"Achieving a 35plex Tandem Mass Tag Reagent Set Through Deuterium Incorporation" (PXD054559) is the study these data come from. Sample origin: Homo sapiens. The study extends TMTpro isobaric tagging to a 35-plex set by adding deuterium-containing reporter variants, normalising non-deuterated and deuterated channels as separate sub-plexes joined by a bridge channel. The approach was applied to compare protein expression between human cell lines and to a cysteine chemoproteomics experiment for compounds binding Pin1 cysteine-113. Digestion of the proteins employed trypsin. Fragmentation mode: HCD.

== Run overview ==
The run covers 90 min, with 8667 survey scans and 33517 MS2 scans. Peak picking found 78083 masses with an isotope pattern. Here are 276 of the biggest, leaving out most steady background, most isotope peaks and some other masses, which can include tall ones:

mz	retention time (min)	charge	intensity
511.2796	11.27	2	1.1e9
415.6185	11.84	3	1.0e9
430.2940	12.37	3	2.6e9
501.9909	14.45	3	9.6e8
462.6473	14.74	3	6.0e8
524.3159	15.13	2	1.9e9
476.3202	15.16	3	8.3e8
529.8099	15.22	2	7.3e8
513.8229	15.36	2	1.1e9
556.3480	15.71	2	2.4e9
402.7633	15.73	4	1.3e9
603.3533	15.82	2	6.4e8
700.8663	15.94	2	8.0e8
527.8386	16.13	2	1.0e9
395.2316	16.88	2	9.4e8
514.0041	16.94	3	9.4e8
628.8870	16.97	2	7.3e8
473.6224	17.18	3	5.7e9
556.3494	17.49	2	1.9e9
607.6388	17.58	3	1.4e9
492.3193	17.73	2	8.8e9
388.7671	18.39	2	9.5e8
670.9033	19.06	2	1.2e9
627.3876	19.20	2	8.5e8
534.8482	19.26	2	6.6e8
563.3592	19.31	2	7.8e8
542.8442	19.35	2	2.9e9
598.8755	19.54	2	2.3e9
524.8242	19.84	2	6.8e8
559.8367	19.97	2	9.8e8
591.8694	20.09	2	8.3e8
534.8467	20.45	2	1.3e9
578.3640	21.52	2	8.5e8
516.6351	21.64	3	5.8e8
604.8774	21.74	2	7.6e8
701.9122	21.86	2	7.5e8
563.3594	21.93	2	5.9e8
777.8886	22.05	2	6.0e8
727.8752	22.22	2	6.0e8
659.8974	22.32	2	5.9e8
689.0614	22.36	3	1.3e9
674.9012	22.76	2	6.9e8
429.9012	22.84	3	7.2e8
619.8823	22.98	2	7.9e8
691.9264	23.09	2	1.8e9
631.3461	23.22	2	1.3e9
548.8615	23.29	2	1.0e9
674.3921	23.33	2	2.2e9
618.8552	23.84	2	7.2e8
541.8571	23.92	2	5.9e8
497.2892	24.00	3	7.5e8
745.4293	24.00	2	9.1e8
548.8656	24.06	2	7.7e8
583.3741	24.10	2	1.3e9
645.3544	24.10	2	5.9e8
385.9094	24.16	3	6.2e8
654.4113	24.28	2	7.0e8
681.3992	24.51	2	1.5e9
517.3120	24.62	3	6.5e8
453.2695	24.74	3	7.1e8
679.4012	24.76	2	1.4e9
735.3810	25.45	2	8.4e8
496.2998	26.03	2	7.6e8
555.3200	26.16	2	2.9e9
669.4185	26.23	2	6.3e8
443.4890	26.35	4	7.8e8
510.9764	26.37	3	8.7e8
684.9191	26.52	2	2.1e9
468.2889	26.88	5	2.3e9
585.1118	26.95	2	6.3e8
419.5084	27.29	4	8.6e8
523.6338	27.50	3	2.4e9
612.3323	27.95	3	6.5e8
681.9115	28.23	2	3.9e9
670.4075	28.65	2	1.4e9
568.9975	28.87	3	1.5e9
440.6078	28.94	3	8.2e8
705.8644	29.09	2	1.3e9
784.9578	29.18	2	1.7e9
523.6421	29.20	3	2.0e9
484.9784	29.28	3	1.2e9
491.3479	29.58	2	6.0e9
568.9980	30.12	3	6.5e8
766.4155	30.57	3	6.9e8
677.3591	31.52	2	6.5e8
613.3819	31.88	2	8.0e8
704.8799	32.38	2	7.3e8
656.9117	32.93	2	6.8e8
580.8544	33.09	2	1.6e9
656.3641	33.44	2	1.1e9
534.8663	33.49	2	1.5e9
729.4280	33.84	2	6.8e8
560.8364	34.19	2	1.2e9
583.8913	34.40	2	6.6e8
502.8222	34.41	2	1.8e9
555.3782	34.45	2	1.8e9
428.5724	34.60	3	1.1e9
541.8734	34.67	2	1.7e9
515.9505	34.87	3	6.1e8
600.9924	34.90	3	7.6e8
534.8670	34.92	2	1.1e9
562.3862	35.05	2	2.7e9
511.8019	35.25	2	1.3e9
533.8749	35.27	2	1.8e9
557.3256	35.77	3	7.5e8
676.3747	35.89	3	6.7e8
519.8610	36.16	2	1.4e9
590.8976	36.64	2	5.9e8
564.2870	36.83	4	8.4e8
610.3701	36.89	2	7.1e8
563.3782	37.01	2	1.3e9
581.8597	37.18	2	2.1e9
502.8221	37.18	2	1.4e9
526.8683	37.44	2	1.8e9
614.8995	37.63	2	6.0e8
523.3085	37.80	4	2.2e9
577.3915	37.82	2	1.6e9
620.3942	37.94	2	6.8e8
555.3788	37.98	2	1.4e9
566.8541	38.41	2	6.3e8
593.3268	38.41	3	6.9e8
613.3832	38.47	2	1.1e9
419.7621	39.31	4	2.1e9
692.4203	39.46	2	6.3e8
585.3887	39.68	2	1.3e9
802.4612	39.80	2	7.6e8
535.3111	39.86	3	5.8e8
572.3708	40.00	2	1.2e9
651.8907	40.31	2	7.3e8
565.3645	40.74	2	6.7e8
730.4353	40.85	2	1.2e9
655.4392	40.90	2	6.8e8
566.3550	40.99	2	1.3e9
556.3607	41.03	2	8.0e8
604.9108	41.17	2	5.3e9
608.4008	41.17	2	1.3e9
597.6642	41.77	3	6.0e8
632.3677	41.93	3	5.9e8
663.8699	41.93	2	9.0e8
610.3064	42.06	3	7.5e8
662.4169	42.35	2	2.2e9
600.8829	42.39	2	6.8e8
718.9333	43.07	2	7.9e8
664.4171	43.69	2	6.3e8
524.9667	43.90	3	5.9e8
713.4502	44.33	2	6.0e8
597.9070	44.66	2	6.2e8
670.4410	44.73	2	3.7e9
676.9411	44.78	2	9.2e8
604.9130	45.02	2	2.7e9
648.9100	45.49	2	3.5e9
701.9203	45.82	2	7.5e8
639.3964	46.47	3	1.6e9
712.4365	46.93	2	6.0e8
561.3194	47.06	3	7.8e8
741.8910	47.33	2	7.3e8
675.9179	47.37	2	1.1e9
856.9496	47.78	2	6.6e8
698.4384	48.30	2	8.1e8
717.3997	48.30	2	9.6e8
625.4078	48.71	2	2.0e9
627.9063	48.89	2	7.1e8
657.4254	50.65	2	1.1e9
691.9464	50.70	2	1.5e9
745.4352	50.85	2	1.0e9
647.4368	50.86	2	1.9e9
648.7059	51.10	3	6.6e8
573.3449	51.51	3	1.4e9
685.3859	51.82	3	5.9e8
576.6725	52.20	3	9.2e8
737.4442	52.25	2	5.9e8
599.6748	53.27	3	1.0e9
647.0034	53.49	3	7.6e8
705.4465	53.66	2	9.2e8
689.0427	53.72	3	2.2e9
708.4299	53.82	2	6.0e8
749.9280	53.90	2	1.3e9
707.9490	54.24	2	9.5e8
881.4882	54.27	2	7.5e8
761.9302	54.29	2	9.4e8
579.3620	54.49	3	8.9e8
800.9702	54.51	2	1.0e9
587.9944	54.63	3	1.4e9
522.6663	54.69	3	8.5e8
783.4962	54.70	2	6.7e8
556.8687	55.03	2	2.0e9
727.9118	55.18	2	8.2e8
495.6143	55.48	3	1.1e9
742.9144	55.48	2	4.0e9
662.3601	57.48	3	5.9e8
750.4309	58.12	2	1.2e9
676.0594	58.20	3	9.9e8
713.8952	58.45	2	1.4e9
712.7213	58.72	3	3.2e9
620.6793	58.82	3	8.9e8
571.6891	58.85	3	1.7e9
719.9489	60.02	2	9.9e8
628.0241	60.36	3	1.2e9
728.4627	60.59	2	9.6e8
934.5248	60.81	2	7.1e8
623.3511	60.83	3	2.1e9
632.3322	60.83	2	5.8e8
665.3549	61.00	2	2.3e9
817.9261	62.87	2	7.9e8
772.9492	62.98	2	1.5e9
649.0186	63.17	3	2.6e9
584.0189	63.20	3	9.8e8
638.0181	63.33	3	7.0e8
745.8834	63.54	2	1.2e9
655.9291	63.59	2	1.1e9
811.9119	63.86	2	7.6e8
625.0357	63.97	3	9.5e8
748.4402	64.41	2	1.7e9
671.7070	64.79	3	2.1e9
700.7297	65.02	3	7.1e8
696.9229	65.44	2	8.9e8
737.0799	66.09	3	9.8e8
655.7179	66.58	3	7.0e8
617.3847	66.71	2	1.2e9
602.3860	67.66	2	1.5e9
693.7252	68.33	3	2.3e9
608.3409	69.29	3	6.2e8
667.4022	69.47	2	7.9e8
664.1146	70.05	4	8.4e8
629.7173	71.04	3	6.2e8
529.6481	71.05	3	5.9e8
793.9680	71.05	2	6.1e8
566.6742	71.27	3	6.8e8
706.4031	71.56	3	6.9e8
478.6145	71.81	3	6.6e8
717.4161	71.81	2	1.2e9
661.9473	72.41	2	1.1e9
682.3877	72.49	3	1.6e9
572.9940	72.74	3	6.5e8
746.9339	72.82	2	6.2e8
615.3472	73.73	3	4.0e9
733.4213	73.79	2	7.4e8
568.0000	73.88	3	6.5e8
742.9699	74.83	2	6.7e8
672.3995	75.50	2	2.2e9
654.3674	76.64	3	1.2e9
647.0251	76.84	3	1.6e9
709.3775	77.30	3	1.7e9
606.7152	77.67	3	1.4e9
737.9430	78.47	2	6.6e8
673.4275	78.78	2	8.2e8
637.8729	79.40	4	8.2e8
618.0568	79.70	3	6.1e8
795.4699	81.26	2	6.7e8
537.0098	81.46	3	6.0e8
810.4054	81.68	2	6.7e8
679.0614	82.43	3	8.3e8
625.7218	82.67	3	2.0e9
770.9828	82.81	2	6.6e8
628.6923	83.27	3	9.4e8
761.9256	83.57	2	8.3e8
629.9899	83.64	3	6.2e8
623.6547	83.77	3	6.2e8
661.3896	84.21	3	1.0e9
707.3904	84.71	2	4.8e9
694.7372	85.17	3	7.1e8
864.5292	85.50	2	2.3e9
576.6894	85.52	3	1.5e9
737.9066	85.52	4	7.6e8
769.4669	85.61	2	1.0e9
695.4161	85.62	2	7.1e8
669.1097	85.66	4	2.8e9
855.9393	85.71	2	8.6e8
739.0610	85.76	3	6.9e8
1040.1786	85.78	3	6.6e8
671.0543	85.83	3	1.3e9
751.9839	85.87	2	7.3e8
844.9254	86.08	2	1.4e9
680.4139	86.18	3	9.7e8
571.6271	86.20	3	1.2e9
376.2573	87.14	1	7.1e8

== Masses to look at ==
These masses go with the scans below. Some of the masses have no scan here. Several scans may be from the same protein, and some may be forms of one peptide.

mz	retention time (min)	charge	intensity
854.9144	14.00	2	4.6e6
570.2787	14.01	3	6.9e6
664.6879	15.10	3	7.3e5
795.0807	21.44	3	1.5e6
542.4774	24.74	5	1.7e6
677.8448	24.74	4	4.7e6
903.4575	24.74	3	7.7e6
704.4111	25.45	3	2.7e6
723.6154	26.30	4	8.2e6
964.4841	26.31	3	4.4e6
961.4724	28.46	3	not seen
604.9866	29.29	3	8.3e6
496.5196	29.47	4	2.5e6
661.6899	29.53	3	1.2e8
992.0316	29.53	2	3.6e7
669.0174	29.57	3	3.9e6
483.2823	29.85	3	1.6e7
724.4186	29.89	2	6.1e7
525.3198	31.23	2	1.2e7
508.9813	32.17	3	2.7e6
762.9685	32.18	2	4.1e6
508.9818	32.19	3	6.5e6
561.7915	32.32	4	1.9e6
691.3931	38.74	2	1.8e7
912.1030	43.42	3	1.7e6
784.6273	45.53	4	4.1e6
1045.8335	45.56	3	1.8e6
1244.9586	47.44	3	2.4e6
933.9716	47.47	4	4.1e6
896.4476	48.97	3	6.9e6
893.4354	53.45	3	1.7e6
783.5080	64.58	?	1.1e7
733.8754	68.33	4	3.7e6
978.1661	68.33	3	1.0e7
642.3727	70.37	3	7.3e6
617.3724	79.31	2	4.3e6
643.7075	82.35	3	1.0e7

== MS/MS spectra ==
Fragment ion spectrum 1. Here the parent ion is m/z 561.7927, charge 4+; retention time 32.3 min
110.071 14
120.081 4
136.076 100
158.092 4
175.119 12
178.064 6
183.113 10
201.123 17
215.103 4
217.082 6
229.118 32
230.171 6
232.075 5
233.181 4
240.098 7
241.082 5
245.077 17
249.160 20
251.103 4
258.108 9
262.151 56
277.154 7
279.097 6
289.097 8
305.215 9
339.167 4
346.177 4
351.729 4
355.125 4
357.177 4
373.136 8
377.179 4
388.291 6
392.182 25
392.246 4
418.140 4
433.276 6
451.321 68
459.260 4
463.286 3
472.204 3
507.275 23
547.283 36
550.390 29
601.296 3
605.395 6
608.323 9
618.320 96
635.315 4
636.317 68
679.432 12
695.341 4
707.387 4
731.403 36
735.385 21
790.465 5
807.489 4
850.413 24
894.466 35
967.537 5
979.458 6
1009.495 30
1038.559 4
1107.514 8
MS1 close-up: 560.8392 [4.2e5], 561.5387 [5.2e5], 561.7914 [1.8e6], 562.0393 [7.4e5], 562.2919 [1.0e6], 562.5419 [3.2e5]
Candidates:
#1 [TMTpro]-SDEVDEQVAC[Carbamidomethyl]QEVK[TMTpro] (confidence 0.90)
Peak identities: 451.321 is y1 | 550.390 is y2 | 679.432 is y3 | 807.489 is y4 | 1038.559 is y6 | 392.246 is b1 | 507.275 is b2 | 636.317 is b3 | 735.385 is b4 | 850.413 is b5 | 979.458 is b6 | 1107.514 is b7 | 790.465 is y4-NH3 | 608.323 is a3 | 707.387 is a4 | 339.167 is internal-EQV-H2O | 355.125 is internal-DEQ-H2O | 357.177 is internal-EQV | 373.136 is internal-DEQ | 418.140 is internal-C[Carbamidomethyl]QE | 472.204 is internal-VDEQ | 305.215 is tag ion

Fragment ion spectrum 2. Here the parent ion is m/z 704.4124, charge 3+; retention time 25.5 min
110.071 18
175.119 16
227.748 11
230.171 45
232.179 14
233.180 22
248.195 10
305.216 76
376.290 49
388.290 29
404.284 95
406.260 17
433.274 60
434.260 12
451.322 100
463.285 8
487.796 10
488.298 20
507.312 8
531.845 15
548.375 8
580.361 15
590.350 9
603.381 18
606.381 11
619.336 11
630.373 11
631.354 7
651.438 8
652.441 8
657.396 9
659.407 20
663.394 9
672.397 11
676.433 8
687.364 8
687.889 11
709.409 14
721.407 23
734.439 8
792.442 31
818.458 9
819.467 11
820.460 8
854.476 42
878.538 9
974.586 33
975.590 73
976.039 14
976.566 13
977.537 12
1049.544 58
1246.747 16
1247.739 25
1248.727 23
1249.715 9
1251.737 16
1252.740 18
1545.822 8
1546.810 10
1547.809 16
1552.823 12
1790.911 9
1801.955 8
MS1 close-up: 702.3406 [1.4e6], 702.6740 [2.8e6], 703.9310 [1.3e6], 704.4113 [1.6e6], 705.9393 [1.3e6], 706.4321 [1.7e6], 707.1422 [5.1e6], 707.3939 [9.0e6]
Candidates:
#1 [TMTpro]-VPEK[TMTpro]PNEEEK[TMTpro] (confidence 0.99)
Peak identities: 451.322 is y1 | 580.361 is y2 | 709.409 is y3 | 1049.544 is y6 | 854.476 is y9++ | 404.284 is b1 | 630.373 is b3 | 531.845 is b4++ | 376.290 is a1 | 659.407 is internal-PEK[TMTpro] | 305.216 is tag ion

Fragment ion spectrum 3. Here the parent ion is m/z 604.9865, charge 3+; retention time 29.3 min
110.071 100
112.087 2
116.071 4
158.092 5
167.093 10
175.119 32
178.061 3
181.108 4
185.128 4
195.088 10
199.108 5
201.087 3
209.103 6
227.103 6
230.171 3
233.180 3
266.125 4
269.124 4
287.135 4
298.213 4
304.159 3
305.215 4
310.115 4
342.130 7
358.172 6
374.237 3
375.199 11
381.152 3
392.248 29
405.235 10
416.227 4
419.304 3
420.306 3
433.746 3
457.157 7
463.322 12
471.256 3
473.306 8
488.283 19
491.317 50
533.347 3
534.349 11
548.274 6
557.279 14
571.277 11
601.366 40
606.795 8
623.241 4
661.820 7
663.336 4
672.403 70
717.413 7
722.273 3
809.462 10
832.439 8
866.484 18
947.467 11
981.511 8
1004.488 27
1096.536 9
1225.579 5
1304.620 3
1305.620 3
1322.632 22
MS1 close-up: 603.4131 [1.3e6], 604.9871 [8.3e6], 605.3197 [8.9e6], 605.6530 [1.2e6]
Candidates:
#1 [TMTpro]-SVPEDDGHALLAER (confidence 0.99)
Peak identities: 175.119 is y1 | 304.159 is y2 | 375.199 is y3 | 488.283 is y4 | 601.366 is y5 | 672.403 is y6 | 809.462 is y7 | 405.235 is y7++ | 866.484 is y8 | 433.746 is y8++ | 981.511 is y9 | 1096.536 is y10 | 1225.579 is y11 | 1322.632 is y12 | 661.820 is y12++ | 392.248 is b1 | 491.317 is b2 | 717.413 is b4 | 832.439 is b5 | 947.467 is b6 | 1004.488 is b7 | 571.277 is b8++ | 606.795 is b9++ | 663.336 is b10++ | 158.092 is y1-NH3 | 287.135 is y2-NH3 | 358.172 is y3-NH3 | 471.256 is y4-NH3 | 1304.620 is y12-H2O | 473.306 is b2-H2O | 463.322 is a2 | 167.093 is internal-GH-CO | 181.108 is internal-HA-CO | 185.128 is internal-AL | 195.088 is internal-GH | 199.108 is internal-PE-CO | 201.087 is internal-AE | 209.103 is internal-HA | 227.103 is internal-PE | 266.125 is internal-GHA | 298.213 is internal-ALL | 310.115 is internal-DGH | 342.130 is internal-PED | 381.152 is internal-DGHA | 457.157 is internal-PEDD | 110.071 is H immonium | 112.087 is R-NH3 immonium | 305.215 is tag ion | 1305.620 is y12-H2O 13C

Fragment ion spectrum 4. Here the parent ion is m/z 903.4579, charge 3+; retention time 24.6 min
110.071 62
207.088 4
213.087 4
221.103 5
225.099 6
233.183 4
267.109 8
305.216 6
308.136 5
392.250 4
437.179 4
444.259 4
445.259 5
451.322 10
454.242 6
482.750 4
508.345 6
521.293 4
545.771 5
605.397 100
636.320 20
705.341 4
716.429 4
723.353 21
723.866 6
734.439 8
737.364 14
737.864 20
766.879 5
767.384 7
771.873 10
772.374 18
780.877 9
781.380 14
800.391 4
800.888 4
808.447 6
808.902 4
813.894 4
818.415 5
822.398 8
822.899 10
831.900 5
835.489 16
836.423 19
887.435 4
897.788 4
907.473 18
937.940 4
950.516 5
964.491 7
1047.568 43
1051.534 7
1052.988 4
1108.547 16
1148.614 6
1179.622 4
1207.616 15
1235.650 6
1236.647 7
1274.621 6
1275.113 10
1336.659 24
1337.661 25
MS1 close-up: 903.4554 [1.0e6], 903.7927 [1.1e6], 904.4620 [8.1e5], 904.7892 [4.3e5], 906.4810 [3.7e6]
Candidates:
#1 [TMTpro]-SEDSIAGSGVEHSTPDTEPGK[TMTpro] (confidence 0.99)
Peak identities: 451.322 is y1 | 508.345 is y2 | 605.397 is y3 | 734.439 is y4 | 835.489 is y5 | 950.516 is y6 | 1047.568 is y7 | 1148.614 is y8 | 1235.650 is y9 | 392.250 is b1 | 521.293 is b2 | 636.320 is b3 | 723.353 is b4 | 907.473 is b6 | 964.491 is b7 | 1051.534 is b8 | 1108.547 is b9 | 1207.616 is b10 | 1336.659 is b11 | 737.364 is b12++ | 780.877 is b13++ | 716.429 is y4-H2O | 705.341 is b4-H2O | 818.415 is b5-H2O | 771.873 is b13-H2O++ | 822.398 is b14-H2O++ | 1179.622 is a10 | 897.788 is parent-NH3+++ | 207.088 is internal-HS-H2O | 213.087 is internal-PD | 225.099 is internal-HS | 267.109 is internal-EH | 110.071 is H immonium | 305.216 is tag ion | 737.864 is b12++ 13C | 772.374 is b13-H2O++ 13C | 781.380 is b13++ 13C | 822.899 is b14-H2O++ 13C | 1236.647 is y9 13C | 1337.661 is b11 13C

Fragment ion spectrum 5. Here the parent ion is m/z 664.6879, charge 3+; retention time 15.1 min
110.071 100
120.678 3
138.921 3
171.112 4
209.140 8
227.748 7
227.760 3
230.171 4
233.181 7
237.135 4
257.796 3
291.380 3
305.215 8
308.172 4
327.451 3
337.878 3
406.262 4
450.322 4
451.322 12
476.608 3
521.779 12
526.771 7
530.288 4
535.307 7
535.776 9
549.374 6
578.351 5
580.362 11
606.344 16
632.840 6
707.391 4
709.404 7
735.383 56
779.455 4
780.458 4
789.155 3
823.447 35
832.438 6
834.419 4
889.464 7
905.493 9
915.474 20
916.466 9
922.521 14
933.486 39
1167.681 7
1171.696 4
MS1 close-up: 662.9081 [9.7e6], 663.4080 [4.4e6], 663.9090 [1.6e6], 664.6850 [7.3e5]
Candidates:
#1 [TMTpro]-TEAEPTHVNEEK[TMTpro] (confidence 0.99)
Peak identities: 451.322 is y1 | 580.362 is y2 | 709.404 is y3 | 823.447 is y4 | 922.521 is y5 | 530.288 is y6++ | 406.262 is b1 | 535.307 is b2 | 606.344 is b3 | 735.383 is b4 | 832.438 is b5 | 933.486 is b6 | 535.776 is b7++ | 905.493 is y5-NH3 | 521.779 is y6-NH3++ | 915.474 is b6-H2O | 526.771 is b7-H2O++ | 578.351 is a3 | 707.391 is a4 | 209.140 is internal-HV-CO | 237.135 is internal-HV | 110.071 is H immonium | 305.215 is tag ion

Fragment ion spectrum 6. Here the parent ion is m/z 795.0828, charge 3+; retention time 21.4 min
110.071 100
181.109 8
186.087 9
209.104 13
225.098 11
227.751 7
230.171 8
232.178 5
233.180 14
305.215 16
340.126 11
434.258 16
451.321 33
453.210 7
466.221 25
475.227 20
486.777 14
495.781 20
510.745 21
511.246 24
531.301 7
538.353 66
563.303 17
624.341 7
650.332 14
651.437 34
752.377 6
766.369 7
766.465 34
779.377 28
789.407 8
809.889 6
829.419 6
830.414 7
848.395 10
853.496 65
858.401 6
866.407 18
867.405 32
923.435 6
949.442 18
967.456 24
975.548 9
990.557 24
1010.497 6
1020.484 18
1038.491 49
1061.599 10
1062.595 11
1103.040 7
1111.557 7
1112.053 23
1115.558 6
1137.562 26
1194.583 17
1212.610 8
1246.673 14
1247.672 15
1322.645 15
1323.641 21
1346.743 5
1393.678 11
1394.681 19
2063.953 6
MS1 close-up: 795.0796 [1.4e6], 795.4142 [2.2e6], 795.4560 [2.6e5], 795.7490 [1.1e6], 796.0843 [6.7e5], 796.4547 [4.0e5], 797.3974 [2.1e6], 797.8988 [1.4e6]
Candidates:
#1 [TMTpro]-EESESTAVGQAHSDISK[TMTpro] (confidence 0.99)
Peak identities: 451.321 is y1 | 538.353 is y2 | 651.437 is y3 | 766.465 is y4 | 853.496 is y5 | 990.557 is y6 | 495.781 is y6++ | 1061.599 is y7 | 531.301 is y7++ | 1246.673 is y9 | 434.258 is b1 | 563.303 is b2 | 650.332 is b3 | 779.377 is b4 | 866.407 is b5 | 967.456 is b6 | 1038.491 is b7 | 1137.562 is b8 | 1194.583 is b9 | 1322.645 is b10 | 1393.678 is b11 | 486.777 is y6-H2O++ | 848.395 is b5-H2O | 949.442 is b6-H2O | 1020.484 is b7-H2O | 1010.497 is a7 | 789.407 is parent-NH3+++ | 181.109 is internal-AH-CO | 186.087 is internal-GQ | 209.104 is internal-AH | 225.098 is internal-HS | 340.126 is internal-HSD | 453.210 is internal-HSDI | 110.071 is H immonium | 305.215 is tag ion | 1062.595 is y7 13C | 1247.672 is y9 13C | 1323.641 is b10 13C | 1394.681 is b11 13C

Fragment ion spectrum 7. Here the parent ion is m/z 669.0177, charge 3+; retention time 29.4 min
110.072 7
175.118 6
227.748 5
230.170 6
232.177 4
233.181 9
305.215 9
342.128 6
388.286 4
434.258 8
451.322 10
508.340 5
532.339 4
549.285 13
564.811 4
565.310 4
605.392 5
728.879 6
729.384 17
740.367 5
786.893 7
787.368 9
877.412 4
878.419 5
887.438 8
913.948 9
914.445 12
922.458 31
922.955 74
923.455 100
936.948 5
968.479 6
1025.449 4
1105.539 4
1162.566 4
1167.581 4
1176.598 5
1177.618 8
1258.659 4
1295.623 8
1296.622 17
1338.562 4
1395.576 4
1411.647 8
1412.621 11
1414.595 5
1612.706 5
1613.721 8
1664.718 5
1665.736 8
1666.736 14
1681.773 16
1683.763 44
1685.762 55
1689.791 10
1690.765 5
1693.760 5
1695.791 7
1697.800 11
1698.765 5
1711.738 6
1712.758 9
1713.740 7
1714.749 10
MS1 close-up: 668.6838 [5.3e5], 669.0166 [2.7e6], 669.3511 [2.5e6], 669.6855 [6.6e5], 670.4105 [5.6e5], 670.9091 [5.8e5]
Candidates: unassigned

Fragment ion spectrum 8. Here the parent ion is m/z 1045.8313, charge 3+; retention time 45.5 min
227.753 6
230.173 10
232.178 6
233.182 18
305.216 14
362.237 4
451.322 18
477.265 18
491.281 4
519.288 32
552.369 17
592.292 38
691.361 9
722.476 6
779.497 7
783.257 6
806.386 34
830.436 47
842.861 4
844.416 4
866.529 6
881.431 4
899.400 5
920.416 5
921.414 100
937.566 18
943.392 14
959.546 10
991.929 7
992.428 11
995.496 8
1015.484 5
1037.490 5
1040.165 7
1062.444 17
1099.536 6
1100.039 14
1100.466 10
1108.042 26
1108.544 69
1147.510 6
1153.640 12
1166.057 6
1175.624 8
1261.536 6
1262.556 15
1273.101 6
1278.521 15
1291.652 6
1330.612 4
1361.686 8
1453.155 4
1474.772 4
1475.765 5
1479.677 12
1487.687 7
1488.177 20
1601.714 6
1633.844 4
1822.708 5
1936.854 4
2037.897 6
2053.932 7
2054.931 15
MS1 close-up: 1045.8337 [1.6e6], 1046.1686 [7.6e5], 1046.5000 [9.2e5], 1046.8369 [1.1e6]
Candidates:
#1 [TMTpro]-GDDVDDPENQNSALADTDASGGLTK[TMTpro] plus a sodium ion in place of a proton (+21.982 Da), site not determined (confidence 0.90)
Peak identities: 451.322 is y1 | 552.369 is y2 | 722.476 is y4 | 779.497 is y5 | 866.529 is y6 | 937.566 is y7 | 1175.624 is y9 | 1361.686 is y11 | 1474.772 is y12 | 1108.042 is y19++ | 362.237 is b1 | 477.265 is b2 | 592.292 is b3 | 691.361 is b4 | 806.386 is b5 | 921.414 is b6 | 1147.510 is b8 | 1099.536 is y19-NH3++ | 1040.165 is parent-NH3+++ | 305.216 is tag ion | 1100.039 is y19-NH3++ 13C | 1475.765 is y12 13C

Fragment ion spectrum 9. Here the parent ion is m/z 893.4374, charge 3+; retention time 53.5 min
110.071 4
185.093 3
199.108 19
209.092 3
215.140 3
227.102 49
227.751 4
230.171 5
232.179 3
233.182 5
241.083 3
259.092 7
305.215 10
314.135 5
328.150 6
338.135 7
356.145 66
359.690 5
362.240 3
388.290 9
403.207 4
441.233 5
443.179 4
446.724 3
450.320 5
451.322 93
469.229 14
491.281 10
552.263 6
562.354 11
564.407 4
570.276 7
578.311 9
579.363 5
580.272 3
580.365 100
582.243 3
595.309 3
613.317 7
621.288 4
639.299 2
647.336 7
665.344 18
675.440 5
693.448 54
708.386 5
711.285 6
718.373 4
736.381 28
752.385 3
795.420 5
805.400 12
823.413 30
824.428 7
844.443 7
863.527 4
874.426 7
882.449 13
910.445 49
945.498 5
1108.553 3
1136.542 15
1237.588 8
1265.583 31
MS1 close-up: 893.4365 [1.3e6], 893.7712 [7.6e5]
Candidates:
#1 [TMTpro]-GESSASSPEEPEEITC[Trioxidation]LEK[TMTpro] (confidence 0.90)
Peak identities: 451.322 is y1 | 580.365 is y2 | 693.448 is y3 | 844.443 is y4 | 945.498 is y5 | 362.240 is b1 | 491.281 is b2 | 578.311 is b3 | 665.344 is b4 | 736.381 is b5 | 823.413 is b6 | 910.445 is b7 | 1136.542 is b9 | 1265.583 is b10 | 562.354 is y2-H2O | 675.440 is y3-H2O | 647.336 is b4-H2O | 718.373 is b5-H2O | 805.400 is b6-H2O | 708.386 is a5 | 795.420 is a6 | 882.449 is a7 | 1108.553 is a9 | 1237.588 is a10 | 185.093 is internal-SP | 199.108 is internal-PE-CO | 209.092 is internal-PE-H2O | 215.140 is internal-IT | 227.102 is internal-PE | 241.083 is internal-EE-H2O | 259.092 is internal-EE | 314.135 is internal-SPE | 338.135 is internal-PEE-H2O | 356.145 is internal-PEE | 443.179 is internal-SPEE | 469.229 is internal-PEEI | 570.276 is internal-PEEIT | 582.243 is internal-PEEPE | 711.285 is internal-PEEPEE | 305.215 is tag ion

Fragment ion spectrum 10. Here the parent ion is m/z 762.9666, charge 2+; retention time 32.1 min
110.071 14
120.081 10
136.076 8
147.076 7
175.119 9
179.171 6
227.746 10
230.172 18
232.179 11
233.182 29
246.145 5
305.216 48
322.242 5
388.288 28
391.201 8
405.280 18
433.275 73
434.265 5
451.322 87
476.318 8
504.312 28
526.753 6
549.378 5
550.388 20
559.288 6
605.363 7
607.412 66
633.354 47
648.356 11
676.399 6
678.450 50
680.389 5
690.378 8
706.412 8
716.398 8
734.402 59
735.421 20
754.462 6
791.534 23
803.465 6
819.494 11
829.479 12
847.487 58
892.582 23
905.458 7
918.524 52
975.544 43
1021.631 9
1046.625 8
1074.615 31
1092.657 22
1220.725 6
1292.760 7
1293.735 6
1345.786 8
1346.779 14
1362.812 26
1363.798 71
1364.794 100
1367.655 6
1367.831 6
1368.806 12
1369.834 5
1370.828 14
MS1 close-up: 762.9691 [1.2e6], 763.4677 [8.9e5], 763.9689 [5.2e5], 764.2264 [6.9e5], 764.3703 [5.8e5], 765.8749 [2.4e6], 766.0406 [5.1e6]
Candidates:
#1 [TMTpro]-QAETLAGVK[TMTpro] (confidence 0.99)
Peak identities: 451.322 is y1 | 550.388 is y2 | 607.412 is y3 | 678.450 is y4 | 791.534 is y5 | 892.582 is y6 | 1021.631 is y7 | 1092.657 is y8 | 433.275 is b1 | 504.312 is b2 | 633.354 is b3 | 734.402 is b4 | 847.487 is b5 | 918.524 is b6 | 975.544 is b7 | 1074.615 is b8 | 716.398 is b4-H2O | 829.479 is b5-H2O | 405.280 is a1 | 476.318 is a2 | 605.363 is a3 | 706.412 is a4 | 819.494 is a5 | 1046.625 is a8 | 754.462 is parent-NH3++ | 305.216 is tag ion

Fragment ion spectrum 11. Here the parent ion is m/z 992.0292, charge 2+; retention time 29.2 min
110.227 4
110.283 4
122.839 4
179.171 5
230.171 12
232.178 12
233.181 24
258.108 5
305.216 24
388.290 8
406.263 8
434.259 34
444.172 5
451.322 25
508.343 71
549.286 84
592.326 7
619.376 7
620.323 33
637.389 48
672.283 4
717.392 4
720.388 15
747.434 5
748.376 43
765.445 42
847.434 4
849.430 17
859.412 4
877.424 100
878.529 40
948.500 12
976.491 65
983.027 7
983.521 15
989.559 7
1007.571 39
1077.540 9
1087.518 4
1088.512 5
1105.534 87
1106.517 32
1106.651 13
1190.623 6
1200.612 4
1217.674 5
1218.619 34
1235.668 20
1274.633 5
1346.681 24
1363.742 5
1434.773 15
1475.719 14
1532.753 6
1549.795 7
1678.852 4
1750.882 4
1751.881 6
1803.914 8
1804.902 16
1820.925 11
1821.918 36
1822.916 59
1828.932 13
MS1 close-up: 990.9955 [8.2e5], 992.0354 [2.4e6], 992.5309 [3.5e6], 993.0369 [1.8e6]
Candidates:
#1 [TMTpro]-EDAQEVELQEGK[TMTpro] (confidence 0.99)
Peak identities: 451.322 is y1 | 508.343 is y2 | 637.389 is y3 | 765.445 is y4 | 878.529 is y5 | 1007.571 is y6 | 1106.651 is y7 | 1363.742 is y9 | 1434.773 is y10 | 1549.795 is y11 | 434.259 is b1 | 549.286 is b2 | 620.323 is b3 | 748.376 is b4 | 877.424 is b5 | 976.491 is b6 | 1105.534 is b7 | 1218.619 is b8 | 1346.681 is b9 | 1475.719 is b10 | 1532.753 is b11 | 619.376 is y3-H2O | 747.434 is y4-H2O | 989.559 is y6-H2O | 1217.674 is y8-H2O | 859.412 is b5-H2O | 1087.518 is b7-H2O | 1088.512 is b7-NH3 | 1200.612 is b8-H2O | 406.263 is a1 | 592.326 is a3 | 720.388 is a4 | 849.430 is a5 | 948.500 is a6 | 1077.540 is a7 | 1190.623 is a8 | 983.027 is parent-H2O++ | 983.521 is parent-NH3++ | 258.108 is internal-QE | 444.172 is internal-DAQE | 305.216 is tag ion

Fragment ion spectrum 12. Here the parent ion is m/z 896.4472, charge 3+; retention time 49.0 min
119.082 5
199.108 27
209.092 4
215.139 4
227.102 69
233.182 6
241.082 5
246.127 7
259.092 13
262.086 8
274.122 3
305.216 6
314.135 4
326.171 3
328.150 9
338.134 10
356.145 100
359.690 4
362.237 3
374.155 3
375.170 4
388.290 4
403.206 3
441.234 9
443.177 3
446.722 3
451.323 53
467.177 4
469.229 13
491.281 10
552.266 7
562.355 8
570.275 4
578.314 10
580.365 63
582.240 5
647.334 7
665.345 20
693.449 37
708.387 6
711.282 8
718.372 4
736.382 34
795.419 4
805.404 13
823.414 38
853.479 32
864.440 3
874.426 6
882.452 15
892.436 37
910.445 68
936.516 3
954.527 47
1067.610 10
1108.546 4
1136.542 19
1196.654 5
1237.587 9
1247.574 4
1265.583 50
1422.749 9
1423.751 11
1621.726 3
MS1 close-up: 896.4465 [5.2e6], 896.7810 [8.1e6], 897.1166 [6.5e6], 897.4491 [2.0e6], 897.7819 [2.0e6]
Against scan 9, the neutral mass is about 9.03 Da heavier. The peaks in common include scan 9's b5, b6, b7, b9, b10, y1, y2 and y3. Moved by the same mass: that scan's y4 to 853.479, y5 to 954.527.
Candidates:
#1 [TMTpro]-GESSASSPEEPEEITC[Carbamidomethyl]LEK[TMTpro] (confidence 0.99)
Peak identities: 451.323 is y1 | 580.365 is y2 | 693.449 is y3 | 853.479 is y4 | 954.527 is y5 | 1067.610 is y6 | 1196.654 is y7 | 1422.749 is y9 | 362.237 is b1 | 491.281 is b2 | 578.314 is b3 | 665.345 is b4 | 736.382 is b5 | 823.414 is b6 | 910.445 is b7 | 1136.542 is b9 | 1265.583 is b10 | 562.355 is y2-H2O | 936.516 is y5-H2O | 647.334 is b4-H2O | 718.372 is b5-H2O | 805.404 is b6-H2O | 892.436 is b7-H2O | 1247.574 is b10-H2O | 708.387 is a5 | 795.419 is a6 | 882.452 is a7 | 1108.546 is a9 | 1237.587 is a10 | 199.108 is internal-PE-CO | 209.092 is internal-PE-H2O | 215.139 is internal-IT | 227.102 is internal-PE | 241.082 is internal-EE-H2O | 246.127 is internal-C[Carbamidomethyl]L-CO | 259.092 is internal-EE | 262.086 is internal-TC[Carbamidomethyl] | 274.122 is internal-C[Carbamidomethyl]L | 314.135 is internal-SPE | 338.134 is internal-PEE-H2O | 356.145 is internal-PEE | 375.170 is internal-ITC[Carbamidomethyl] | 443.177 is internal-SPEE | 469.229 is internal-PEEI | 570.275 is internal-PEEIT | 582.240 is internal-PEEPE | 711.282 is internal-PEEPEE | 305.216 is tag ion | 1423.751 is y9 13C

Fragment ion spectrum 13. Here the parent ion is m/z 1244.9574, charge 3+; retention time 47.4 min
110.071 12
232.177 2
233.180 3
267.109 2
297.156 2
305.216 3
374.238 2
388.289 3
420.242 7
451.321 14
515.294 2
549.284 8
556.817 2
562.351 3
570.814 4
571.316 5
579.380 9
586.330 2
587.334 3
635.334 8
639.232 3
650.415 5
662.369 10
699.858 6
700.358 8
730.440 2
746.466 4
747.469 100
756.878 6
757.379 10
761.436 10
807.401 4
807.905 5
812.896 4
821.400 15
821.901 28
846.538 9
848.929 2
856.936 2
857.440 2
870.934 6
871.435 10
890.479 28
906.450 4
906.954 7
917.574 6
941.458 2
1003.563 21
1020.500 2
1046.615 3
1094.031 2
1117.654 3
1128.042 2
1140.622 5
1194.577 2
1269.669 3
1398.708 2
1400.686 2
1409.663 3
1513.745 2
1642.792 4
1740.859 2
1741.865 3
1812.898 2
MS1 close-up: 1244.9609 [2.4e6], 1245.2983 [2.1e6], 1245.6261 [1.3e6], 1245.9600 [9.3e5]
Candidates:
#1 [TMTpro]-DEIVEIHEENEVASGTQSGGTEAEAVPAQK[TMTpro] (confidence 0.99)
Peak identities: 451.321 is y1 | 579.380 is y2 | 650.415 is y3 | 747.469 is y4 | 374.238 is y4++ | 846.538 is y5 | 917.574 is y6 | 1046.615 is y7 | 1117.654 is y8 | 420.242 is b1 | 549.284 is b2 | 662.369 is b3 | 761.436 is b4 | 890.479 is b5 | 1003.563 is b6 | 1140.622 is b7 | 570.814 is b7++ | 1269.669 is b8 | 635.334 is b8++ | 1398.708 is b9 | 699.858 is b9++ | 756.878 is b10++ | 821.400 is b11++ | 1740.859 is b12 | 870.934 is b12++ | 906.450 is b13++ | 562.351 is y2-NH3 | 730.440 is y4-NH3 | 515.294 is y7-NH3++ | 941.458 is b14-NH3++ | 1128.042 is b18-NH3++ | 267.109 is internal-HE | 297.156 is internal-PAQ | 110.071 is H immonium | 305.216 is tag ion | 571.316 is b7++ 13C | 700.358 is b9++ 13C | 757.379 is b10++ 13C | 821.901 is b11++ 13C | 871.435 is b12++ 13C | 906.954 is b13++ 13C | 1741.865 is b12 13C

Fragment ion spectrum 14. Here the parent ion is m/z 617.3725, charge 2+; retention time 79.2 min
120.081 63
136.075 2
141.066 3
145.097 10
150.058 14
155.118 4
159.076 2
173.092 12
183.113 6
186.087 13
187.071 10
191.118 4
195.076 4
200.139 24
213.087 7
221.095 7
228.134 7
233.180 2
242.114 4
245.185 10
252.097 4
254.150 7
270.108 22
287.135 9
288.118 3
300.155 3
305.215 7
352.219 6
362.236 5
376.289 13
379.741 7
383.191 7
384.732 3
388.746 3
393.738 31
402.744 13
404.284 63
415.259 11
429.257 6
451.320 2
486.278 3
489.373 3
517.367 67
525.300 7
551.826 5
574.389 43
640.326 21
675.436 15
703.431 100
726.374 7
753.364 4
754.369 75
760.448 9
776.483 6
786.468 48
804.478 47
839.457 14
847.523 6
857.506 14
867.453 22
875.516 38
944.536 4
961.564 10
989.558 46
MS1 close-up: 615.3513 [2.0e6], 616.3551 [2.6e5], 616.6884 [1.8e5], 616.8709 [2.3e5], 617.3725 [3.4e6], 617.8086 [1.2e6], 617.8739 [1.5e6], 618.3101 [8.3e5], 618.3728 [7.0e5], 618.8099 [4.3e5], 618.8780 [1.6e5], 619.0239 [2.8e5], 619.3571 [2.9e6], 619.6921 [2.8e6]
Candidates:
#1 [TMTpro]-VLGETANIL (confidence 0.99)
Peak identities: 245.185 is y2 | 404.284 is b1 | 517.367 is b2 | 574.389 is b3 | 703.431 is b4 | 804.478 is b5 | 875.516 is b6 | 989.558 is b7 | 786.468 is b5-H2O | 857.506 is b6-H2O | 376.289 is a1 | 489.373 is a2 | 675.436 is a4 | 776.483 is a5 | 847.523 is a6 | 961.564 is a7 | 145.097 is internal-TA-CO | 159.076 is internal-GE-CO | 173.092 is internal-TA | 186.087 is internal-AN | 187.071 is internal-GE | 200.139 is internal-NI-CO | 228.134 is internal-NI | 270.108 is internal-GET-H2O | 287.135 is internal-TAN | 288.118 is internal-GET | 300.155 is internal-LGE | 305.215 is tag ion

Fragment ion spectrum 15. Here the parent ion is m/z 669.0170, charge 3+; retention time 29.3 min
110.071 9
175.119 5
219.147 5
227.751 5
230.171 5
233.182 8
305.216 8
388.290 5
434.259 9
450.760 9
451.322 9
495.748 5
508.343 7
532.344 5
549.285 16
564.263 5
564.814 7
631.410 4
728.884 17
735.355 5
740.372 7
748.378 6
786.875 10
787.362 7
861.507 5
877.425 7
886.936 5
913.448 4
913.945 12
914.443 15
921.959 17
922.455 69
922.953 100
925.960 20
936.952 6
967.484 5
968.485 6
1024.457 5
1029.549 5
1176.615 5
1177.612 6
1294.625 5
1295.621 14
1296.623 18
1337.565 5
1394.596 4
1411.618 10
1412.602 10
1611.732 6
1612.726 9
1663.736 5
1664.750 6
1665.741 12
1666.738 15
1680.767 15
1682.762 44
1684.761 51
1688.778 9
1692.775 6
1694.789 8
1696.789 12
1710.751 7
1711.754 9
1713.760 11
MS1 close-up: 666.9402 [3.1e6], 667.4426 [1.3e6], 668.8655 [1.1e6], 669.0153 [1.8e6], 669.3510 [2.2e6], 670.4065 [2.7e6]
Candidates:
#1 [TMTpro]-EDAQEVELQEGK[TMTpro] with a sodium ion in place of a proton (+21.982 Da); the site is not settled (confidence 0.40)
Peak identities: 451.322 is y1 | 508.343 is y2 | 450.760 is y5++ | 1029.549 is y6 | 564.814 is y7++ | 728.884 is y10++ | 434.259 is b1 | 549.285 is b2 | 748.378 is b4 | 877.425 is b5 | 305.216 is tag ion

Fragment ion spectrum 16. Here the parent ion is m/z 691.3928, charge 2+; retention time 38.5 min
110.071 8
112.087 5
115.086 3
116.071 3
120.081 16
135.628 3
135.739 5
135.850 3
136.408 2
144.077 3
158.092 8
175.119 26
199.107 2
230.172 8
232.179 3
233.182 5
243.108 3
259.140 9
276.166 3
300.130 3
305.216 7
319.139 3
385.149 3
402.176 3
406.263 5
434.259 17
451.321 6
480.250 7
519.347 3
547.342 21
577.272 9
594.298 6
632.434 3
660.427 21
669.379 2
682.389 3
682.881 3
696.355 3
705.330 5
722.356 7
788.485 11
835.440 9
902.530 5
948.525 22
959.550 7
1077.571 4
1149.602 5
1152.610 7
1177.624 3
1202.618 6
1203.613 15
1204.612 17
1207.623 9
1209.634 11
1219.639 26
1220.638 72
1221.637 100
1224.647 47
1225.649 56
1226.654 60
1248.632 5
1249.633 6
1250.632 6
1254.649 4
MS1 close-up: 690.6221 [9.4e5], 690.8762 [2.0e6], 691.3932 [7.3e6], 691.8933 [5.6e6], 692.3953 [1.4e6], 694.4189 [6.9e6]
Candidates:
#1 [TMTpro]-ELIQNGFTR (confidence 0.99)
Peak identities: 175.119 is y1 | 276.166 is y2 | 480.250 is y4 | 594.298 is y5 | 722.356 is y6 | 835.440 is y7 | 948.525 is y8 | 434.259 is b1 | 547.342 is b2 | 660.427 is b3 | 788.485 is b4 | 902.530 is b5 | 959.550 is b6 | 158.092 is y1-NH3 | 259.140 is y2-NH3 | 577.272 is y5-NH3 | 705.330 is y6-NH3 | 406.263 is a1 | 519.347 is a2 | 632.434 is a3 | 682.389 is parent-H2O++ | 682.881 is parent-NH3++ | 300.130 is internal-QNG | 319.139 is internal-NGF | 112.087 is R-NH3 immonium | 120.081 is F immonium | 305.216 is tag ion

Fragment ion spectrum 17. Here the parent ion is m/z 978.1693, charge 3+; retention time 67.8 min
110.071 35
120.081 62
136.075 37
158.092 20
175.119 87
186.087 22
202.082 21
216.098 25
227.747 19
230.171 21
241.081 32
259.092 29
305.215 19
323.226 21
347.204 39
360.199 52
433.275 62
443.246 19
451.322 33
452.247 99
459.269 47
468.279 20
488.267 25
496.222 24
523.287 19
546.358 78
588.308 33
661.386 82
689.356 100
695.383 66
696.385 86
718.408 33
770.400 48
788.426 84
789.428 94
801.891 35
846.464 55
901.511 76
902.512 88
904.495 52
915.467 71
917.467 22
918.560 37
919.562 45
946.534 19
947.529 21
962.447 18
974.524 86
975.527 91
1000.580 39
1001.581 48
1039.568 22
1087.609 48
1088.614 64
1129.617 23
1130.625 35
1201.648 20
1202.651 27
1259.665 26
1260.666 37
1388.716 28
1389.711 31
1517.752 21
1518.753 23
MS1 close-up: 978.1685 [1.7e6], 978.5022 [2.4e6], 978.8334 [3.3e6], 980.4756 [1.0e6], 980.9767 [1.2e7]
Candidates:
#1 [TMTpro]-GALN[Deamidated]GQGALNSQEEEEVIVTEVGQR (confidence 0.99)
Peak identities: 175.119 is y1 | 360.199 is y3 | 459.269 is y4 | 588.308 is y5 | 689.356 is y6 | 788.426 is y7 | 901.511 is y8 | 1000.580 is y9 | 1129.617 is y10 | 433.275 is b2 | 546.358 is b3 | 661.386 is b4 | 718.408 is b5 | 846.464 is b6 | 974.524 is b8 | 1087.609 is b9 | 1201.648 is b10 | 158.092 is y1-NH3 | 946.534 is a8 | 305.215 is tag ion | 947.529 is a8 13C | 975.527 is b8 13C | 1001.581 is y9 13C | 1088.614 is b9 13C | 1202.651 is b10 13C

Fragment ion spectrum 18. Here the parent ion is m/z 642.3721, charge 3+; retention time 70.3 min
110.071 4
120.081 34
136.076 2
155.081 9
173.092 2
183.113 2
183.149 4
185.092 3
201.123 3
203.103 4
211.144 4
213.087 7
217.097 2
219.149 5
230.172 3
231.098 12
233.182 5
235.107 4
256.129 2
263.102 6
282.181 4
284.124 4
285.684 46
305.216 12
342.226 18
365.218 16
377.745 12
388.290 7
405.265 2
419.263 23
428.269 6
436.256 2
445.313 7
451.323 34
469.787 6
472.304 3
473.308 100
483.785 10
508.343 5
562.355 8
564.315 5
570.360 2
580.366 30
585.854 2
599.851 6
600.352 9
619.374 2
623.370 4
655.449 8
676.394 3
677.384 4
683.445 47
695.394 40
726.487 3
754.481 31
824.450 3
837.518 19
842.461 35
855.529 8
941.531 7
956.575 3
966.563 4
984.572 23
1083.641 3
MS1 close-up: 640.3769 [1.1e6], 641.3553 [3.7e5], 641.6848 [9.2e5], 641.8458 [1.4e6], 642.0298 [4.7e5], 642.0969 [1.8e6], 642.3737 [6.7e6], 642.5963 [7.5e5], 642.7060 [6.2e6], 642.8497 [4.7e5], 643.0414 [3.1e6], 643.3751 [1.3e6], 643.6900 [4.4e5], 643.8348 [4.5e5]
Candidates:
#1 [TMTpro]-PAPLATEVFDEK[TMTpro] (confidence 0.90)
Peak identities: 451.323 is y1 | 580.366 is y2 | 695.394 is y3 | 842.461 is y4 | 941.531 is y5 | 473.308 is b2 | 570.360 is b3 | 683.445 is b4 | 754.481 is b5 | 855.529 is b6 | 984.572 is b7 | 1083.641 is b8 | 562.355 is y2-H2O | 677.384 is y3-H2O | 824.450 is y4-H2O | 837.518 is b6-H2O | 966.563 is b7-H2O | 445.313 is a2 | 655.449 is a4 | 726.487 is a5 | 956.575 is a7 | 155.081 is internal-AT-H2O | 173.092 is internal-AT | 183.149 is internal-PL-CO | 203.103 is internal-TE-CO | 211.144 is internal-PL | 213.087 is internal-TE-H2O | 231.098 is internal-TE | 235.107 is internal-FD-CO | 263.102 is internal-FD | 282.181 is internal-APL | 120.081 is F immonium | 305.216 is tag ion

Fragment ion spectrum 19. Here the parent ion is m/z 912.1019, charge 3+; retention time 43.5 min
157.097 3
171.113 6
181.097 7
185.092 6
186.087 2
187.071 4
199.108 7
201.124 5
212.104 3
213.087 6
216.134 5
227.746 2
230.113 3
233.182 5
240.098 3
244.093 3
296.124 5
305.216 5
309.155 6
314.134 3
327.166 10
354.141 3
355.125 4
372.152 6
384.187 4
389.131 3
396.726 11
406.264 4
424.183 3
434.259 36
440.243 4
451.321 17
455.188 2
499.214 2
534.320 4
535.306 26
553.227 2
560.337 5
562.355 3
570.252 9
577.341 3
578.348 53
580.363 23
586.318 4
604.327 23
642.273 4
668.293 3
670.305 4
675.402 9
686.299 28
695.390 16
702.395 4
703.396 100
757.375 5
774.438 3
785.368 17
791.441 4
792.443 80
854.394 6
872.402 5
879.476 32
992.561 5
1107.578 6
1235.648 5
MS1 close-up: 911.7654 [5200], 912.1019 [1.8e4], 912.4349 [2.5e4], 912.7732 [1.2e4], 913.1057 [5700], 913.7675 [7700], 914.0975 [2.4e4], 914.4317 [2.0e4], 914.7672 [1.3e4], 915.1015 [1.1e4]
Candidates:
#1 [TMTpro]-ETC[Trioxidation]VSGEDPTQGADLSPDEK[TMTpro] (confidence 0.90)
Peak identities: 451.321 is y1 | 580.363 is y2 | 695.390 is y3 | 792.443 is y4 | 396.726 is y4++ | 879.476 is y5 | 440.243 is y5++ | 992.561 is y6 | 1107.578 is y7 | 1235.648 is y9 | 434.259 is b1 | 535.306 is b2 | 686.299 is b3 | 785.368 is b4 | 872.402 is b5 | 562.355 is y2-H2O | 774.438 is y4-H2O | 668.293 is b3-H2O | 854.394 is b5-H2O | 406.264 is a1 | 757.375 is a4 | 157.097 is internal-SP-CO | 171.113 is internal-PT-CO | 181.097 is internal-PT-H2O | 185.092 is internal-SP | 186.087 is internal-QG | 187.071 is internal-GE | 199.108 is internal-PT | 201.124 is internal-LS | 212.104 is internal-TQ-H2O | 213.087 is internal-DP | 230.113 is internal-TQ | 244.093 is internal-GAD | 296.124 is internal-DPT-H2O | 309.155 is internal-PTQ-H2O | 314.134 is internal-DPT | 327.166 is internal-PTQ | 372.152 is internal-QGAD | 384.187 is internal-PTQG | 389.131 is internal-SGED | 570.252 is internal-PTQGAD | 305.216 is tag ion

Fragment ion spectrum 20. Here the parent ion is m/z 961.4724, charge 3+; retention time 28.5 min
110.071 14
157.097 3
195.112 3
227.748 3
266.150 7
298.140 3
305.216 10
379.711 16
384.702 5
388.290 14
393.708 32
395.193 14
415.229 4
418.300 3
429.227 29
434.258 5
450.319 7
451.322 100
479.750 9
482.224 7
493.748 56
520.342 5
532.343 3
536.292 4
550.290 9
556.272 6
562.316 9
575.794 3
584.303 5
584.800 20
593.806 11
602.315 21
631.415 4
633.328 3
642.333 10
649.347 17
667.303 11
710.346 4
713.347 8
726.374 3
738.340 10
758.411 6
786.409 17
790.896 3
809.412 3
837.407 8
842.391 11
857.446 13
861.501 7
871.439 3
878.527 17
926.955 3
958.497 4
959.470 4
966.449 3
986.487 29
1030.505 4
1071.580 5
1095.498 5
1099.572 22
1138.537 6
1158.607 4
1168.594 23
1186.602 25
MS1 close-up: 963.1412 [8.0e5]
Candidates:
#1 [TMTpro]-EQSHAEISPPAESGQAVEEC[Trioxidation]K[TMTpro] (confidence 0.90)
Peak identities: 451.322 is y1 | 602.315 is y2 | 959.470 is y5 | 1030.505 is y6 | 434.258 is b1 | 562.316 is b2 | 649.347 is b3 | 786.409 is b4 | 393.708 is b4++ | 857.446 is b5 | 429.227 is b5++ | 986.487 is b6 | 493.748 is b6++ | 1099.572 is b7 | 550.290 is b7++ | 1186.602 is b8 | 593.806 is b8++ | 642.333 is b9++ | 726.374 is b11++ | 790.896 is b12++ | 926.955 is b15++ | 584.303 is y2-H2O | 713.347 is y3-H2O | 842.391 is y4-H2O | 384.702 is b4-H2O++ | 1168.594 is b8-H2O | 584.800 is b8-H2O++ | 633.328 is b9-H2O++ | 758.411 is a4 | 958.497 is a6 | 1071.580 is a7 | 1158.607 is a8 | 195.112 is internal-PP | 266.150 is internal-PPA | 298.140 is internal-PAE | 395.193 is internal-PPAE | 482.224 is internal-PPAES | 110.071 is H immonium | 305.216 is tag ion

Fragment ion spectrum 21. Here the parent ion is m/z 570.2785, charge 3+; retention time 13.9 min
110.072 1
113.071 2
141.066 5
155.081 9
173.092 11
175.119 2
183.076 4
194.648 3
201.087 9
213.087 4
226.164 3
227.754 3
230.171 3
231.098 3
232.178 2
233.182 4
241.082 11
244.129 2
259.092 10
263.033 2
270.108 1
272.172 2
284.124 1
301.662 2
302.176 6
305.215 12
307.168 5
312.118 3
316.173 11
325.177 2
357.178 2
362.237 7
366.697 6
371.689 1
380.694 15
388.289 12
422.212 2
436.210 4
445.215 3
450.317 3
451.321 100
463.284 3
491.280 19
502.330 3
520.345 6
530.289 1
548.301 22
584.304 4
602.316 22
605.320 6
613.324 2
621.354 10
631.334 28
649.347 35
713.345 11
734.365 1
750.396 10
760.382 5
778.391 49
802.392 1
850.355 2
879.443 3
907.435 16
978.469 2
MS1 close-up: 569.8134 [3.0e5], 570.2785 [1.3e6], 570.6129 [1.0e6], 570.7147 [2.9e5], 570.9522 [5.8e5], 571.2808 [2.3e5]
Candidates:
#1 [TMTpro]-GEGTEEAEC[Trioxidation]K[TMTpro] (confidence 0.90)
Peak identities: 451.321 is y1 | 226.164 is y1++ | 602.316 is y2 | 301.662 is y2++ | 802.392 is y4 | 362.237 is b1 | 491.280 is b2 | 548.301 is b3 | 649.347 is b4 | 778.391 is b5 | 907.435 is b6 | 978.469 is b7 | 584.304 is y2-H2O | 713.345 is y3-H2O | 357.178 is y3-H2O++ | 530.289 is b3-H2O | 631.334 is b4-H2O | 760.382 is b5-H2O | 463.284 is a2 | 621.354 is a4 | 750.396 is a5 | 879.443 is a6 | 173.092 is internal-EA-CO | 183.076 is internal-EA-H2O | 201.087 is internal-EA | 213.087 is internal-TE-H2O | 231.098 is internal-TE | 241.082 is internal-EE-H2O | 259.092 is internal-EE | 305.215 is tag ion

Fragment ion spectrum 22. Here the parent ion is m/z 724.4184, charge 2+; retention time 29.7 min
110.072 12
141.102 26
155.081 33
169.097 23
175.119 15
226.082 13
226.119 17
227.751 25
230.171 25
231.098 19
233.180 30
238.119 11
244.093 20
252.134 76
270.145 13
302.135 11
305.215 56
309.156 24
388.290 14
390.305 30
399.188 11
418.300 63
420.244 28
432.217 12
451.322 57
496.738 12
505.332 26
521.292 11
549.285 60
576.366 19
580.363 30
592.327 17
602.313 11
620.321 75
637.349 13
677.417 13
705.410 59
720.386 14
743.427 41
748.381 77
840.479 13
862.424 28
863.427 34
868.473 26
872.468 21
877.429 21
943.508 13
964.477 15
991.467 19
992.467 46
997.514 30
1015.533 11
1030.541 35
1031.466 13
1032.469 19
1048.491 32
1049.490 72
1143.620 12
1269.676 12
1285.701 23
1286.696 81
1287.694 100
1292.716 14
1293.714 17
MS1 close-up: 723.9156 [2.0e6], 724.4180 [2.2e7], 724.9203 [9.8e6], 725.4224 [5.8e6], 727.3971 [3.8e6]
Candidates:
#1 [TMTpro]-LSAEYEK[TMTpro] (confidence 0.99)
Peak identities: 451.322 is y1 | 580.363 is y2 | 743.427 is y3 | 872.468 is y4 | 943.508 is y5 | 1030.541 is y6 | 418.300 is b1 | 505.332 is b2 | 576.366 is b3 | 705.410 is b4 | 868.473 is b5 | 997.514 is b6 | 390.305 is a1 | 677.417 is a4 | 840.479 is a5 | 305.215 is tag ion

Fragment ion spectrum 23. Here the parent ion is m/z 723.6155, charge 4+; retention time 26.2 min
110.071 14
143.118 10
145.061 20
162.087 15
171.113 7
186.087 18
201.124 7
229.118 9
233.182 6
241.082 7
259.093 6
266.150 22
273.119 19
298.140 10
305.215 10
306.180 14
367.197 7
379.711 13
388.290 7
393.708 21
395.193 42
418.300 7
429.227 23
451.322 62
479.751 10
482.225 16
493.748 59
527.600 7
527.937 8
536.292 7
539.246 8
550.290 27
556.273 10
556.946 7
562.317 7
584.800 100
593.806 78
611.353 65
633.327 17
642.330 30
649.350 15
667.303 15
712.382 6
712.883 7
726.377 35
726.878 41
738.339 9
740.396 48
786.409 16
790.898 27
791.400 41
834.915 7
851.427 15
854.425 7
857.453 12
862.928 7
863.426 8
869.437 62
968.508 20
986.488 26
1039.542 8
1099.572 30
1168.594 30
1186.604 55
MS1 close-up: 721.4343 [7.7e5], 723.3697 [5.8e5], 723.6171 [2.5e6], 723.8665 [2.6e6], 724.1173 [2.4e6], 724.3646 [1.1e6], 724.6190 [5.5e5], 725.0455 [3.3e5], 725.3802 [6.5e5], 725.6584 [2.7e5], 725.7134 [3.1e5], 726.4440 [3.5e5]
Compared with scan 20, this peptide measures about 9.04 Da heavier. Recurring here: that scan's b7, b7++, b8, b8++, b9++, b11++, b12++ and y1. Shifted by that mass: scan 20's y2 to 611.353, y5 to 968.508, y6 to 1039.542.
Candidates:
#1 [TMTpro]-EQSHAEISPPAESGQAVEEC[Carbamidomethyl]K[TMTpro] (confidence 0.99)
Peak identities: 451.322 is y1 | 611.353 is y2 | 306.180 is y2++ | 740.396 is y3 | 869.437 is y4 | 968.508 is y5 | 1039.542 is y6 | 562.317 is b2 | 649.350 is b3 | 786.409 is b4 | 393.708 is b4++ | 857.453 is b5 | 429.227 is b5++ | 986.488 is b6 | 493.748 is b6++ | 1099.572 is b7 | 550.290 is b7++ | 1186.604 is b8 | 593.806 is b8++ | 642.330 is b9++ | 726.377 is b11++ | 790.898 is b12++ | 862.928 is b14++ | 851.427 is y4-H2O | 1168.594 is b8-H2O | 584.800 is b8-H2O++ | 633.327 is b9-H2O++ | 143.118 is internal-AV-CO | 145.061 is internal-SG | 171.113 is internal-AV | 186.087 is internal-GQ | 201.124 is internal-IS | 229.118 is internal-VE | 241.082 is internal-EE-H2O | 259.093 is internal-EE | 266.150 is internal-PPA | 273.119 is internal-SGQ | 298.140 is internal-PAE | 395.193 is internal-PPAE | 482.225 is internal-PPAES | 539.246 is internal-PPAESG | 110.071 is H immonium | 305.215 is tag ion | 726.878 is b11++ 13C | 791.400 is b12++ 13C | 863.426 is b14++ 13C

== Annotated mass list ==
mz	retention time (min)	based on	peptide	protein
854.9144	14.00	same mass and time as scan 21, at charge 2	[TMTpro]-GEGTEEAEC[Trioxidation]K[TMTpro]	AKAP12
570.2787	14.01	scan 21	[TMTpro]-GEGTEEAEC[Trioxidation]K[TMTpro]	AKAP12
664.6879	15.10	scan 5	[TMTpro]-TEAEPTHVNEEK[TMTpro]	AKAP12
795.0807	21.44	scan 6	[TMTpro]-EESESTAVGQAHSDISK[TMTpro]	AKAP12
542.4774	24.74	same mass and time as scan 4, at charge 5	[TMTpro]-SEDSIAGSGVEHSTPDTEPGK[TMTpro]	AKAP12
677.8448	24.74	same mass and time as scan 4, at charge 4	[TMTpro]-SEDSIAGSGVEHSTPDTEPGK[TMTpro]	AKAP12
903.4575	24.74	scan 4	[TMTpro]-SEDSIAGSGVEHSTPDTEPGK[TMTpro]	AKAP12
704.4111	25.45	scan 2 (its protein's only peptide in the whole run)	[TMTpro]-VPEK[TMTpro]PNEEEK[TMTpro]	ZNF205 (rests on one peptide)
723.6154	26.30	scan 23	[TMTpro]-EQSHAEISPPAESGQAVEEC[Carbamidomethyl]K[TMTpro]	AKAP12
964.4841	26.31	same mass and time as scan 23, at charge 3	[TMTpro]-EQSHAEISPPAESGQAVEEC[Carbamidomethyl]K[TMTpro]	AKAP12
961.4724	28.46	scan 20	[TMTpro]-EQSHAEISPPAESGQAVEEC[Trioxidation]K[TMTpro]	AKAP12
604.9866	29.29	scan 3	[TMTpro]-SVPEDDGHALLAER	AKAP12
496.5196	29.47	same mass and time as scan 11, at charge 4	[TMTpro]-EDAQEVELQEGK[TMTpro]	AKAP12
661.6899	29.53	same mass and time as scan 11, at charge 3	[TMTpro]-EDAQEVELQEGK[TMTpro]	AKAP12
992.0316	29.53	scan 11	[TMTpro]-EDAQEVELQEGK[TMTpro]	AKAP12
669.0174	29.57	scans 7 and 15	[TMTpro]-EDAQEVELQEGK[TMTpro] with a sodium ion in place of a proton (+21.982 Da) (unlocalised) (only a guess)	AKAP12, if the peptide is right
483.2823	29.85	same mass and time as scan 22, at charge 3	[TMTpro]-LSAEYEK[TMTpro]	AKAP12
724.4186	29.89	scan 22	[TMTpro]-LSAEYEK[TMTpro]	AKAP12
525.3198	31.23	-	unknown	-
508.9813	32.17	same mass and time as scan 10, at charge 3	[TMTpro]-QAETLAGVK[TMTpro]	AKAP12
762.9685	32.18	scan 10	[TMTpro]-QAETLAGVK[TMTpro]	AKAP12
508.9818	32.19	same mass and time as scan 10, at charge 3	[TMTpro]-QAETLAGVK[TMTpro]	AKAP12
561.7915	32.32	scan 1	[TMTpro]-SDEVDEQVAC[Carbamidomethyl]QEVK[TMTpro]	AKAP12
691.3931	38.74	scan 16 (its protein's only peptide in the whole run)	[TMTpro]-ELIQNGFTR	CACUL1 (rests on one peptide)
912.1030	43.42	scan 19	[TMTpro]-ETC[Trioxidation]VSGEDPTQGADLSPDEK[TMTpro]	AKAP12
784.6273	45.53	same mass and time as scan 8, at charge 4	[TMTpro]-GDDVDDPENQNSALADTDASGGLTK[TMTpro] + a sodium ion in place of a proton (+21.982 Da) (site open)	AKAP12
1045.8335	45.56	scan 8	[TMTpro]-GDDVDDPENQNSALADTDASGGLTK[TMTpro] plus a sodium ion in place of a proton (+21.982 Da), site not determined	AKAP12
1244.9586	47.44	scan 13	[TMTpro]-DEIVEIHEENEVASGTQSGGTEAEAVPAQK[TMTpro]	AKAP12
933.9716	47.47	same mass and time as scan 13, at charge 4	[TMTpro]-DEIVEIHEENEVASGTQSGGTEAEAVPAQK[TMTpro]	AKAP12
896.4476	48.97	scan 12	[TMTpro]-GESSASSPEEPEEITC[Carbamidomethyl]LEK[TMTpro]	AKAP12
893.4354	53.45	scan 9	[TMTpro]-GESSASSPEEPEEITC[Trioxidation]LEK[TMTpro]	AKAP12
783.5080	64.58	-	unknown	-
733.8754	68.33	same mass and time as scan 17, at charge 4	[TMTpro]-GALN[Deamidated]GQGALNSQEEEEVIVTEVGQR	AKAP12
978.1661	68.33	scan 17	[TMTpro]-GALN[Deamidated]GQGALNSQEEEEVIVTEVGQR	AKAP12
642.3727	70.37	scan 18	[TMTpro]-PAPLATEVFDEK[TMTpro]	AKAP12
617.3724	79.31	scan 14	[TMTpro]-VLGETANIL	AKAP12
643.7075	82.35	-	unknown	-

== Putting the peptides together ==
- Scans 1, 3, 4, 5, 6, 8, 9, 10, 11, 12, 13, 14, 17, 18, 19, 20, 21, 22 and 23: 17 peptides of A-kinase anchor protein 12 (AKAP12, Q02952). These scans cover residues 86-110, 246-266, 370-376, 396-407, 468-487, 563-581, 780-800, 1140-1148, 1189-1218, 1306-1315, 1346-1357, 1430-1438, 1512-1525, 1616-1632, 1674-1687, 1701-1725 and 1739-1750 of its 1782 residues. Scan 15 may belong here too.